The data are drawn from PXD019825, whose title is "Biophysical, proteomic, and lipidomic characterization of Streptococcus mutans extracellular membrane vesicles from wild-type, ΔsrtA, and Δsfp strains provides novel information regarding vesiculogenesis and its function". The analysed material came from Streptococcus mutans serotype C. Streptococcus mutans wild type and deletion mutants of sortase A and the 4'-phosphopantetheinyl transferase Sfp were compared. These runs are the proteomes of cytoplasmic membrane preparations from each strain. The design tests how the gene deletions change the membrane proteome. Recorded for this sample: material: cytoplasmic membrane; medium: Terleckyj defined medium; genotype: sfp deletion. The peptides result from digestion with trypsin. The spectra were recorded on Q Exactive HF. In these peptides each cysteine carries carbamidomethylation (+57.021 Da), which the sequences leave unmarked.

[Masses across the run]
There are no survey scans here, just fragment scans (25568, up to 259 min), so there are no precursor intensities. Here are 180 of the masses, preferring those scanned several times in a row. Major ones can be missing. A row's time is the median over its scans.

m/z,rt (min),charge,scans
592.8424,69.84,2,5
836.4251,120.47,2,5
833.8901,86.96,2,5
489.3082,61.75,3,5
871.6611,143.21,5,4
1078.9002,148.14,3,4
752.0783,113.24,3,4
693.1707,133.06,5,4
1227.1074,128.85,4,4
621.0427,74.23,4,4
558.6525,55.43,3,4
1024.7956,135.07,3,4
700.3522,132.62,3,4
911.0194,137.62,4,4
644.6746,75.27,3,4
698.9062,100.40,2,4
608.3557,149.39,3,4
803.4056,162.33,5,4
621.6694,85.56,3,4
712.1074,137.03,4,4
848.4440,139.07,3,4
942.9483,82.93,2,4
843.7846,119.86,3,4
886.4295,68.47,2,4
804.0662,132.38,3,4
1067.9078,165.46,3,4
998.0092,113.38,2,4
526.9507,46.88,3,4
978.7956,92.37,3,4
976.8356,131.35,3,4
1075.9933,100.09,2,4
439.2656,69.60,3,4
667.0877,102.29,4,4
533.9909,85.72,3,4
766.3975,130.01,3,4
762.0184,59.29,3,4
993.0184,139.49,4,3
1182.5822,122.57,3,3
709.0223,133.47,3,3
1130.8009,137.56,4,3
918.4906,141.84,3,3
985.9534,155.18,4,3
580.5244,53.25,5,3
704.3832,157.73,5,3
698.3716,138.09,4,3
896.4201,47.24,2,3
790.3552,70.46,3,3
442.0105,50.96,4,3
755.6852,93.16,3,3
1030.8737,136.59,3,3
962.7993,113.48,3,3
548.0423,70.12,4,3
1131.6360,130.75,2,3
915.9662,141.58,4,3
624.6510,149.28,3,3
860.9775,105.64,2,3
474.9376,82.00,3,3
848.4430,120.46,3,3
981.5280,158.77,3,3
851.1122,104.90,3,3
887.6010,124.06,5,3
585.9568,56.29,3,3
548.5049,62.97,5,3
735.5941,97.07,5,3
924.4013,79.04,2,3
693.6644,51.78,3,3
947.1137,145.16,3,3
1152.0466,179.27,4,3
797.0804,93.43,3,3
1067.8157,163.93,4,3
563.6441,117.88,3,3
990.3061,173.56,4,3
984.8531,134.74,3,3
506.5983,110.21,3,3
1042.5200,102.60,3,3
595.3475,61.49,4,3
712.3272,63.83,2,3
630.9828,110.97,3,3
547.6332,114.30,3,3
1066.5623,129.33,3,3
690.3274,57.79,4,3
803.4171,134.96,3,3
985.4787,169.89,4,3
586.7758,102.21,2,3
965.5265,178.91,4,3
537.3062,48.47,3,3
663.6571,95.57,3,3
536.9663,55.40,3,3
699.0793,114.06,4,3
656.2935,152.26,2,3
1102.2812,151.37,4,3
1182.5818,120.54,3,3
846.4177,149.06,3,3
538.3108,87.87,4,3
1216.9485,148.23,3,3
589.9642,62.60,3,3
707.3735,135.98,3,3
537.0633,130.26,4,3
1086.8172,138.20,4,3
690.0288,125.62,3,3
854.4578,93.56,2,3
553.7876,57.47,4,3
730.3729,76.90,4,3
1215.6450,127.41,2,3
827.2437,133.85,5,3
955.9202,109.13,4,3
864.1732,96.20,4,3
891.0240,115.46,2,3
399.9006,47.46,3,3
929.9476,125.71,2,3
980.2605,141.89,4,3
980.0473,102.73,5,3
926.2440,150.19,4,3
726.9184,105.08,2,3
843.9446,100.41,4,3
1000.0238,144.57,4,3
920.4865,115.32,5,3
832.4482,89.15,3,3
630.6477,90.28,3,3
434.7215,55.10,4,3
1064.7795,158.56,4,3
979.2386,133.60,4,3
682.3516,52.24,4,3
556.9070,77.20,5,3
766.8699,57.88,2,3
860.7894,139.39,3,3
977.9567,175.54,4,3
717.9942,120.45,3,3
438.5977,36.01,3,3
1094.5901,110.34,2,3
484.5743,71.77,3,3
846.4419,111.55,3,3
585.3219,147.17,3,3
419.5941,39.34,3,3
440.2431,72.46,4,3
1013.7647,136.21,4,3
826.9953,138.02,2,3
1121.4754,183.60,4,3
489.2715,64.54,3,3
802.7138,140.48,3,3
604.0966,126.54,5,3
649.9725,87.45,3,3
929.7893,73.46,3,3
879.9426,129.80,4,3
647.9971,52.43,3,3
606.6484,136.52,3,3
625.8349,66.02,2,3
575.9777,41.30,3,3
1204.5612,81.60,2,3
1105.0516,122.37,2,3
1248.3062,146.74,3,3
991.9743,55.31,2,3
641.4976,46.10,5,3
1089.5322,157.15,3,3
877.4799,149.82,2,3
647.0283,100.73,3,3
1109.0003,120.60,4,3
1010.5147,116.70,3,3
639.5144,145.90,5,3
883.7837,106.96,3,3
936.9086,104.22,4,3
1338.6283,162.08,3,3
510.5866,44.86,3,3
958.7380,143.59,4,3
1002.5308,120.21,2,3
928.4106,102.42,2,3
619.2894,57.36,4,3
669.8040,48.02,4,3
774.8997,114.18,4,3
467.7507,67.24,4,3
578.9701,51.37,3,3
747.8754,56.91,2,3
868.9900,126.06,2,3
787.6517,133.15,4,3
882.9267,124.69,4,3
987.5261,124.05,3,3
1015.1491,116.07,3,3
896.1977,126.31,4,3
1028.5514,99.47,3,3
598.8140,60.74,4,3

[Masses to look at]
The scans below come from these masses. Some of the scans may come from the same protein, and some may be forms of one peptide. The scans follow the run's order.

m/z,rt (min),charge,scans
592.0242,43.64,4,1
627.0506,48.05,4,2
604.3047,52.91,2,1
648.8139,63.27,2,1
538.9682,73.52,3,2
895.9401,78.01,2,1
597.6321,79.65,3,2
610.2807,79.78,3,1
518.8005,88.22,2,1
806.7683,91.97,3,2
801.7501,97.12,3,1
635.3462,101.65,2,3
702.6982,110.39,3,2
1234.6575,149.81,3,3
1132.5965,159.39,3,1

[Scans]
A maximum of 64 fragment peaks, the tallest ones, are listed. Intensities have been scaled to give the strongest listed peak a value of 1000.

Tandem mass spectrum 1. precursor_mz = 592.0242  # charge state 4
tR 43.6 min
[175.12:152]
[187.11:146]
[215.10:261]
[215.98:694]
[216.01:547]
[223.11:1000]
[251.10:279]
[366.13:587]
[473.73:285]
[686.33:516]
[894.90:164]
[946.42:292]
Peak labels: 175.12 y1, 187.11 int. DV-CO, 215.10 int. DV, 223.11 a2, 251.10 b2, 366.13 b3, 473.73 y8^2, 686.33 y6, 946.42 y8
Shortlist:
  SYDVLPPAM[Oxidation]AKDDPYSAHTDR - 90%

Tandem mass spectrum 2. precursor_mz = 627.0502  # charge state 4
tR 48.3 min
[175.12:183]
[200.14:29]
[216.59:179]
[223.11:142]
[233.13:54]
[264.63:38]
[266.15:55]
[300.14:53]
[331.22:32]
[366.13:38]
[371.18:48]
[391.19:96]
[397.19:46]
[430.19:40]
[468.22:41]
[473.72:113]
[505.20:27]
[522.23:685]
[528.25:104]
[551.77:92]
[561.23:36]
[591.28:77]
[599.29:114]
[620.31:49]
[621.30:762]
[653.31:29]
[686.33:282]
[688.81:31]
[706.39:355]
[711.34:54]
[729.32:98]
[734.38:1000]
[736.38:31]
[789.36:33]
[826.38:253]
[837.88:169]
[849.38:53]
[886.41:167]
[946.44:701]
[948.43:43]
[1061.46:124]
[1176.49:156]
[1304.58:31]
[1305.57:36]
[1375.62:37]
Relative to scan 1, this peptide measures about 140.10 Da heavier. The peaks in common include that scan's y1, y6, y8 and y8^2.
Peak labels: 175.12 y1, 200.14 int. AK, 264.63 y4^2, 266.15 int. PPA, 300.14 int. PAM, 366.13 int. SYD, 371.18 int. PAMA, 391.19 y3, 397.19 int. PPAM, 430.19 int. AKDD, 468.22 int. PPAMA, 473.72 y8^2, 505.20 b4-NH3, 522.23 b4, 528.25 y4, 591.28 y16^3, 599.29 y5, 621.30 b5, 686.33 y6, 706.39 a6, 734.38 b6, 789.36 y14^2, 837.88 y15^2, 849.38 y7, 886.41 y16^2, 946.44 y8, 1061.46 y9, 1176.49 y10, 1304.58 y11, 1375.62 y12
Shortlist:
  RSYDVLPPAMAKDDPYSAHTDR - 99%

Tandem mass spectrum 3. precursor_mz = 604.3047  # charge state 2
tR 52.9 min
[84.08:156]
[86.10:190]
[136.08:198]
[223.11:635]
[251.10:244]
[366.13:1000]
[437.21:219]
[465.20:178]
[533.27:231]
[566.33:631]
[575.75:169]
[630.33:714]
Peak labels: 84.08 imm(K-NH3), 86.10 imm(L/I), 136.08 imm(Y), 223.11 a2, 251.10 b2, 366.13 b3, 533.27 y5, 566.33 y6-CH4SO, 630.33 y6
Shortlist:
  SYDVLPPAM[Oxidation]AK - 99%

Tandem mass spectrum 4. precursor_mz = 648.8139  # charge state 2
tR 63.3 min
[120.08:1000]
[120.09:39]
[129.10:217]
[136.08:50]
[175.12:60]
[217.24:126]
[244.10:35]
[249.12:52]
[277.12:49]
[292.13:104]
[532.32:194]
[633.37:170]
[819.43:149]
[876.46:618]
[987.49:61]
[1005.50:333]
Peak labels: 120.08 imm(F), 175.12 y1, 249.12 int. FE-CO, 277.12 int. FE, 292.13 b3, 532.32 y4, 633.37 y5, 819.43 y7, 876.46 y8, 987.49 y9-H2O, 1005.50 y9
Shortlist:
  SGFEGGQ[Deamidated]TPLFR - 95%

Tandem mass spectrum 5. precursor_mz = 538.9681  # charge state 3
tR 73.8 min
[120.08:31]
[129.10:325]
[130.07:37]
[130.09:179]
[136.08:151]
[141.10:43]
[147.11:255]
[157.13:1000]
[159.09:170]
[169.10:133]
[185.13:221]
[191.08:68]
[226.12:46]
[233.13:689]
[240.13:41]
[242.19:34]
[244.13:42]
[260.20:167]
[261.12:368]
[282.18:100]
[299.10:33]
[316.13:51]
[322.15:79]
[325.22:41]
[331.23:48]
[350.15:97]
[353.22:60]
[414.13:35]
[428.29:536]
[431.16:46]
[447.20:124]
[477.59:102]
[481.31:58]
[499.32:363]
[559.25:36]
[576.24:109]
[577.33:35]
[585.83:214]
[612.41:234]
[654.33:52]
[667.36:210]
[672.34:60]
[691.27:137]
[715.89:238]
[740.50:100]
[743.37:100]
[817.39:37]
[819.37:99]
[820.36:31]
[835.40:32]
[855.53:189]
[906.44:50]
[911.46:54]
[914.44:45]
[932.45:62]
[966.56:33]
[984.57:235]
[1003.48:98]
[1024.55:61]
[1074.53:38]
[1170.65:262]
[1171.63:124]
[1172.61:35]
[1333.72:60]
Peak labels: 129.10 y1-H2O, 130.09 y1-NH3, 136.08 imm(Y), 141.10 int. AP-CO, 147.11 y1, 157.13 a2, 159.09 imm(W), 169.10 int. AP, 185.13 b2, 233.13 int. PY-CO, 240.13 int. APA, 242.19 y2-H2O, 244.13 int. DK, 260.20 y2, 261.12 int. PY, 282.18 b3, 316.13 int. WE, 322.15 int. YW-CO, 331.23 y3, 350.15 int. YW, 353.22 int. IAPA, 428.29 y4, 431.16 int. WED, 447.20 int. PYW, 477.59 y12^3, 499.32 y5, 559.25 int. WEDK, 576.24 int. PYWE, 585.83 y10^2, 612.41 y6, 667.36 y11^2, 691.27 int. PYWED, 715.89 y12^2, 740.50 y7, 819.37 int. PYWEDK, 855.53 y8, 966.56 y9-H2O, 984.57 y9, 1003.48 b8, 1170.65 y10, 1333.72 y11
Shortlist:
  ALPYWEDKIAPALK - 99%

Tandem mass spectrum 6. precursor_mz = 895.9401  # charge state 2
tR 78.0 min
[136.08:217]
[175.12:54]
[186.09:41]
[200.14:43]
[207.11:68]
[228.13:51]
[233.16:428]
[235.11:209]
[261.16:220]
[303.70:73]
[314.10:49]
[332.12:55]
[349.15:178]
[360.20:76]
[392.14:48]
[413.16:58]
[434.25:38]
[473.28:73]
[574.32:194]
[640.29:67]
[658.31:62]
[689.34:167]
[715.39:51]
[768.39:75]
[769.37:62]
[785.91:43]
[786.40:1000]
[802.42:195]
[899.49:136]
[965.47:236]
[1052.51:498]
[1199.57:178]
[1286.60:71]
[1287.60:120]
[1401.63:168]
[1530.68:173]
Peak labels: 136.08 imm(Y), 186.09 int. AN, 200.14 int. NL-CO, 207.11 a2, 228.13 int. NL, 235.11 b2, 349.15 b3, 413.16 int. PDAE, 574.32 y5, 640.29 int. PDAENL, 689.34 y6, 768.39 y7-H2O, 769.37 y7-NH3, 786.40 y7, 899.49 y8, 1199.57 b11-H2O
Shortlist:
  YANLDDTVIPDAENLK - 90%
Likely also present: LFEDSFSYSNQLGQR [z=2] - 175.12 y1, 261.16 b2, 360.20 y3, 473.28 y4, 715.39 y6, 802.42 y7, 1052.51 y9, 1530.68 y13

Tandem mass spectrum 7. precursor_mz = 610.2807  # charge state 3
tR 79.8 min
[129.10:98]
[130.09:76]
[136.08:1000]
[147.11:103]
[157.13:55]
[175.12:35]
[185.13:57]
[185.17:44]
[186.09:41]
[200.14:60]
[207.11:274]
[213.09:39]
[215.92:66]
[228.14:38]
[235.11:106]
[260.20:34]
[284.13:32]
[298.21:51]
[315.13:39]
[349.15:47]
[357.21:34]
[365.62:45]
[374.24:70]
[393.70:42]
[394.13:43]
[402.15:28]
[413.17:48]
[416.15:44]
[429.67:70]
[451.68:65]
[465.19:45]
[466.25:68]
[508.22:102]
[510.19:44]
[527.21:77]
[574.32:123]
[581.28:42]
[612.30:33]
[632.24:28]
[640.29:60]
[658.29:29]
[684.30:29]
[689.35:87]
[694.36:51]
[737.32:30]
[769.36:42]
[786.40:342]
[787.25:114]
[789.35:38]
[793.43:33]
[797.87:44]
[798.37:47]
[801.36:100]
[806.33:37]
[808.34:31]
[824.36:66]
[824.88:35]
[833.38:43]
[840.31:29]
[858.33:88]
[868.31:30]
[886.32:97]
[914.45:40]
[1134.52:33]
Against scan 6, the neutral mass is about 37.95 Da heavier. The peaks in common include scan 6's b2, b3, y5, y6 and y7.
Peak labels: 129.10 y1-H2O, 130.09 y1-NH3, 136.08 imm(Y), 147.11 y1, 186.09 int. AN, 200.14 int. NL-CO, 207.11 a2, 213.09 int. PD, 228.14 int. NL, 235.11 b2, 260.20 y2, 284.13 int. PDA, 315.13 int. AEN, 349.15 b3, 357.21 y3-NH3, 374.24 y3, 393.70 y7^2, 413.17 int. PDAE, 527.21 int. PDAEN, 574.32 y5, 640.29 int. PDAENL, 684.30 y12^2, 689.35 y6, 769.36 y7-NH3, 786.40 y7, 789.35 y14-NH3^2, 797.87 y14^2, 798.37 y14^2 M+1, 824.88 y15-NH3^2, 833.38 y15^2
Shortlist:
  YANLDDTVIPDAENLK plus a calcium ion in place of two protons (+37.947 Da), site not determined - 90%

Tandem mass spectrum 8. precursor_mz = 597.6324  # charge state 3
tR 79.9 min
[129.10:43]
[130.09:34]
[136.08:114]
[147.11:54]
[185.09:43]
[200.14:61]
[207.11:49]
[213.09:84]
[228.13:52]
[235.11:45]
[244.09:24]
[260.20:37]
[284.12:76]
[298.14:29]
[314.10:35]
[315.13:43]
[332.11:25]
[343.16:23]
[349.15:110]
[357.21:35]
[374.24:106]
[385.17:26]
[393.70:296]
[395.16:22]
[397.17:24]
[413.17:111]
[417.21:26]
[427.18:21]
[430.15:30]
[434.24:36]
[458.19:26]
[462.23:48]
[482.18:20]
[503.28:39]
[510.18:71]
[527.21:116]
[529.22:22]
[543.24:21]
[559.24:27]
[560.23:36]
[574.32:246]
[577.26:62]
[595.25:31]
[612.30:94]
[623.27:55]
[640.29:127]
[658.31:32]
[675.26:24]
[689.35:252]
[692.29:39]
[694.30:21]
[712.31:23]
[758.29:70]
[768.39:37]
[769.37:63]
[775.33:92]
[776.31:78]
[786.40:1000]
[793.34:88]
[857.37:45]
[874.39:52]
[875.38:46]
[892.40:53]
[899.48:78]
The same neutral mass as scan 6, at another charge, but 2 min later. Recurring here: scan 6's b2, b3, y5, y6, y7 and y8.
Peak labels: 129.10 y1-H2O, 130.09 y1-NH3, 136.08 imm(Y), 147.11 y1, 185.09 int. PD-CO, 200.14 int. NL-CO, 207.11 a2, 213.09 int. PD, 228.13 int. NL, 235.11 b2, 244.09 int. EN, 260.20 y2, 284.12 int. PDA, 314.10 int. DDT-H2O, 315.13 int. AEN, 332.11 int. DDT, 343.16 int. NLD, 349.15 b3, 357.21 y3-NH3, 374.24 y3, 393.70 y7^2, 413.17 int. PDAE, 430.15 int. DAEN, 434.24 a4, 458.19 int. NLDD, 462.23 b4, 503.28 y4, 527.21 int. PDAEN, 560.23 b5-NH3, 574.32 y5, 577.26 b5, 640.29 int. PDAENL, 675.26 b6-NH3, 689.35 y6, 692.29 b6, 768.39 y7-H2O, 769.37 y7-NH3, 775.33 b7-H2O, 776.31 b7-NH3, 786.40 y7, 793.34 b7, 874.39 b8-H2O, 875.38 b8-NH3, 892.40 b8, 899.48 y8
Shortlist:
  YANLDDTVIPDAENLK - 99%

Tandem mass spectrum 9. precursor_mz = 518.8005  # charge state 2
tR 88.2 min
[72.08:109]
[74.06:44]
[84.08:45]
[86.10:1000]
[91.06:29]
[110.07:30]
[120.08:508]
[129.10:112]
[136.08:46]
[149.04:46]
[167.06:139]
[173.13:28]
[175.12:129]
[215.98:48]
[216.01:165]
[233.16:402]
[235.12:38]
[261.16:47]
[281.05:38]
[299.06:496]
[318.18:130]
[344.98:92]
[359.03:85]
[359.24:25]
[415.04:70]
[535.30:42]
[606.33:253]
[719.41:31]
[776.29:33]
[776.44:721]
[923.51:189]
Peak labels: 72.08 imm(V), 86.10 imm(L/I), 120.08 imm(F), 175.12 y1, 233.16 a2, 261.16 b2, 318.18 b3, 535.30 y4, 606.33 y5, 719.41 y6, 776.44 y7, 923.51 y8
Shortlist:
  IFGLANFVR - 99%

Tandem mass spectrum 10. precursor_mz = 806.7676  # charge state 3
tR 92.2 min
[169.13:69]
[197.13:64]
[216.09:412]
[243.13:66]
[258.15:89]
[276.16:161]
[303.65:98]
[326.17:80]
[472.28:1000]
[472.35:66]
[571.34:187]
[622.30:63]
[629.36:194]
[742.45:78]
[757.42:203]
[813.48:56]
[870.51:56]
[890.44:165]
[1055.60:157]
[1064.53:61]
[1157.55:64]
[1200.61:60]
Peak labels: 169.13 int. VP-CO, 197.13 int. VP, 243.13 int. LE, 258.15 y2-H2O, 276.16 y2, 326.17 int. PVE, 472.28 y4, 571.34 y5, 629.36 b6, 742.45 b7, 757.42 y6, 813.48 b8, 870.51 y7, 1055.60 b10, 1200.61 y10
Shortlist:
  AIKTTNLALEYSDQLWVPVEK - 99%

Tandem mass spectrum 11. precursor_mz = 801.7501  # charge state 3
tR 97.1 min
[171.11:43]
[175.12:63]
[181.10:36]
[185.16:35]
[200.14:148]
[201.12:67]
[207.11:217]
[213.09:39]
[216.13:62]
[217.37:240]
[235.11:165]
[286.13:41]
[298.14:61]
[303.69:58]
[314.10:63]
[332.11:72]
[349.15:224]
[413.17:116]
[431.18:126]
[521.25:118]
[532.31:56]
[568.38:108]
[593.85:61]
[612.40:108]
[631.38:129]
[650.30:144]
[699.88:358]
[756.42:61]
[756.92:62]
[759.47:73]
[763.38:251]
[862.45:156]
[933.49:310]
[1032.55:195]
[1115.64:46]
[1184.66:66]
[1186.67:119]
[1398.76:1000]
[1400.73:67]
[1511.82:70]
Relative to scan 8, the neutral mass is about 612.35 Da heavier. The peaks in common include scan 8's b2 and b3. Shifted by that mass, divided by the ion's charge: scan 8's y1 to 759.47 (y6 here), y4 to 1115.64 (y9 here), y5 to 1186.67 (y10 here), y7 to 1398.76 (y12 here), y7^2 to 699.88 (y12^2 here).
Peak labels: 175.12 y1, 201.12 int. TV, 207.11 a2, 213.09 int. PD, 216.13 y3^2, 235.11 b2, 314.10 int. DDT-H2O, 332.11 int. DDT, 349.15 b3, 413.17 int. PDAE, 431.18 int. DDTV, 532.31 y4, 593.85 y10^2, 631.38 y5, 699.88 y12^2, 756.42 y13^2, 756.92 y13^2 M+1, 759.47 y6, 1115.64 y9, 1186.67 y10, 1398.76 y12
Shortlist:
  YANLDDTVIPDAENLKVTLE[Methyl]R - 85%

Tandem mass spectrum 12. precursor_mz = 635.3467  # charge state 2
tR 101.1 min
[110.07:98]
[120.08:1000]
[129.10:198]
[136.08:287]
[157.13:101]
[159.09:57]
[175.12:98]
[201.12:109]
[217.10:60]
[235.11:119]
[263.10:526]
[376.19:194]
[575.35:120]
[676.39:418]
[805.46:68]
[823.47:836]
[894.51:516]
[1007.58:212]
Peak labels: 120.08 imm(F), 175.12 y1, 235.11 a2, 263.10 b2, 376.19 b3, 575.35 y5, 676.39 y6, 805.46 y7-H2O, 823.47 y7, 894.51 y8, 1007.58 y9
Shortlist:
  FDLAFTSVLTR - 99%

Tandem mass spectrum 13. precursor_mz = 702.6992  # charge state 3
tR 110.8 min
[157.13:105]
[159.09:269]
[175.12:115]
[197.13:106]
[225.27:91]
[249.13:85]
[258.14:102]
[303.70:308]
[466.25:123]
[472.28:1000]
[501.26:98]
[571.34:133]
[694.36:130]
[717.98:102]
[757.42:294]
Compared with scan 10, the neutral mass is about 312.21 Da lighter. The peaks in common include scan 10's y4, y5 and y6. Moved by the same mass: scan 10's b8 to 501.26 (b5 here).
Peak labels: 159.09 imm(W), 197.13 int. VP, 258.14 y2-H2O, 472.28 y4, 501.26 b5, 571.34 y5, 757.42 y6
Shortlist:
  TTNLALEYSDQLWVPVEK - 60%

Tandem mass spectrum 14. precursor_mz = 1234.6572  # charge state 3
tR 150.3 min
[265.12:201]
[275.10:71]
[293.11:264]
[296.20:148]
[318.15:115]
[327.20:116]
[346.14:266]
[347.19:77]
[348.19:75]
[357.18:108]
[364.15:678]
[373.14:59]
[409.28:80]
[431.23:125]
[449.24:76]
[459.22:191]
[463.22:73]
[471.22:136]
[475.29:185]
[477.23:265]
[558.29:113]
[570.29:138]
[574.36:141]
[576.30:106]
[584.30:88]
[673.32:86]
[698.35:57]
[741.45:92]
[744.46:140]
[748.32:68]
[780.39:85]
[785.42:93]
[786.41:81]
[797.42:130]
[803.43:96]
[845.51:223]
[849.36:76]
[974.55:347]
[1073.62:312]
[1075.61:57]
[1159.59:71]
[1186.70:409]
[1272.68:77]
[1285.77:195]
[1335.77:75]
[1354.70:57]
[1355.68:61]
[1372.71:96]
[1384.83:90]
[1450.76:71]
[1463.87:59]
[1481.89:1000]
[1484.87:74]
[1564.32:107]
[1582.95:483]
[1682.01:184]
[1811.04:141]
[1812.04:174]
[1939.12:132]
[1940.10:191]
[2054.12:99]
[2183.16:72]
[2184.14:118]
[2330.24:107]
Peak labels: 265.12 a2, 275.10 b2-H2O, 293.11 b2, 296.20 int. PVV, 327.20 int. LVN, 346.14 b3-H2O, 347.19 y3, 348.19 int. YAL, 357.18 int. LDQ, 364.15 b3, 373.14 int. EDGA, 409.28 int. PVVL, 449.24 a4, 459.22 b4-H2O, 471.22 int. NLDQ, 475.29 y4, 477.23 b4, 558.29 b5-H2O, 574.36 y5, 576.30 b5, 673.32 b6-NH3, 741.45 y14^2, 744.46 y7, 785.42 b7-H2O, 786.41 b7-NH3, 803.43 b7, 845.51 y8, 974.55 y9, 1073.62 y10, 1159.59 b10, 1186.70 y11, 1285.77 y12, 1354.70 b12-H2O, 1355.68 b12-NH3, 1372.71 b12, 1384.83 y13, 1463.87 y14-H2O, 1481.89 y14, 1582.95 y15, 1682.01 y16, 1811.04 y17, 1812.04 y17 M+1, 1939.12 y19, 1940.10 y19 M+1, 2054.12 y20, 2183.16 y21, 2330.24 y22
Shortlist:
  EYALVNLDQLNVFEDGAEVTPVVLVETGIVKAEK - 99%

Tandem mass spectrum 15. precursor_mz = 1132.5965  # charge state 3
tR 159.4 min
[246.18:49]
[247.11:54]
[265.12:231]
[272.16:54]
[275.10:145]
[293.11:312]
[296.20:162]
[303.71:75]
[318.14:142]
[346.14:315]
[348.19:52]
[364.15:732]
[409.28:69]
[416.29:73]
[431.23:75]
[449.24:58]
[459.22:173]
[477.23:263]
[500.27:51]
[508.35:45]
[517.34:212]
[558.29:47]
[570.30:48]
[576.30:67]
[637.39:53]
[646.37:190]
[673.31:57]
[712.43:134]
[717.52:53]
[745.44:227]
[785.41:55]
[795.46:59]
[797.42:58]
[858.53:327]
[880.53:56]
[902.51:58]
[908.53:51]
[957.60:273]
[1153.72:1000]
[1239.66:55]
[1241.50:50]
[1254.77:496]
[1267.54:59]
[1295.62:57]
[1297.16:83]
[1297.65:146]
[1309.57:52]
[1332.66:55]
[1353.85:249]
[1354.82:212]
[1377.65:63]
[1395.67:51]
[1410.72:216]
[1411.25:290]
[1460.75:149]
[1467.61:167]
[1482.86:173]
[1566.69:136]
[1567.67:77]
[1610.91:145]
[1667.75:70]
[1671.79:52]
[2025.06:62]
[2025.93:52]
Against scan 14, the neutral mass is about 306.18 Da lighter. Recurring here: that scan's b2, b3, b4 and b5.
Peak labels: 246.18 y2, 265.12 a2, 272.16 int. TGI, 275.10 b2-H2O, 293.11 b2, 296.20 int. PVV, 346.14 b3-H2O, 348.19 int. YAL, 364.15 b3, 409.28 int. PVVL, 416.29 y4, 449.24 a4, 459.22 b4-H2O, 477.23 b4, 508.35 int. PVVLV, 517.34 y5, 558.29 b5-H2O, 576.30 b5, 637.39 int. PVVLVE, 646.37 y6, 673.31 b6-NH3, 745.44 y7, 785.41 b7-H2O, 858.53 y8, 957.60 y9, 1153.72 y11, 1239.66 y23^2, 1254.77 y12, 1297.16 y24^2, 1297.65 y24^2 M+1, 1353.85 y13, 1410.72 y26^2, 1482.86 y14, 1610.91 y16, 2025.93 b18-NH3
Shortlist:
  EYALVNLDQLNVFEDGAEVTPVVLVETGIVK + a sodium ion in place of a proton (+21.982 Da) (site open) - 90%

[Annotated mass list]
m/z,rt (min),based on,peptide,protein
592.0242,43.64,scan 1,SYDVLPPAM[Oxidation]AKDDPYSAHTDR,gpmA
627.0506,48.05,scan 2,RSYDVLPPAMAKDDPYSAHTDR,gpmA
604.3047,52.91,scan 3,SYDVLPPAM[Oxidation]AK,gpmA
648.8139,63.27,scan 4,SGFEGGQ[Deamidated]TPLFR,rplO
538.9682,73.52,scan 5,ALPYWEDKIAPALK,gpmA
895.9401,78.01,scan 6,YANLDDTVIPDAENLK,gpmA
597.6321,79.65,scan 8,YANLDDTVIPDAENLK,gpmA
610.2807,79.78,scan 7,YANLDDTVIPDAENLK + a calcium ion in place of two protons (+37.947 Da) (site open),gpmA
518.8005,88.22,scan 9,IFGLANFVR,ftsX
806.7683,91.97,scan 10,AIKTTNLALEYSDQLWVPVEK,gpmA
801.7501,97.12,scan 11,YANLDDTVIPDAENLKVTLE[Methyl]R,gpmA
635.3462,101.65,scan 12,FDLAFTSVLTR,gpmA
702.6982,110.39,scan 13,TTNLALEYSDQLWVPVEK (uncertain),"gpmA, if the peptide is right"
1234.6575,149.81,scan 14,EYALVNLDQLNVFEDGAEVTPVVLVETGIVKAEK,rplO
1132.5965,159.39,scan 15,"EYALVNLDQLNVFEDGAEVTPVVLVETGIVK plus a sodium ion in place of a proton (+21.982 Da), site not determined",rplO

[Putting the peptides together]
- Scans 1, 2, 3, 5, 6, 7, 8, 10, 11 and 12: 8 peptides of 2,3-bisphosphoglycerate-dependent phosphoglycerate mutase (gpmA, P59161). These scans cover residues 50-81, 115-136 and 138-172 of its 230 residues. Scan 13 may belong here too.
- Scans 4, 14 and 15: 3 peptides of Large ribosomal subunit protein uL15 (rplO, Q8DS31). These scans cover residues 48-59 and 73-106 of its 146 residues.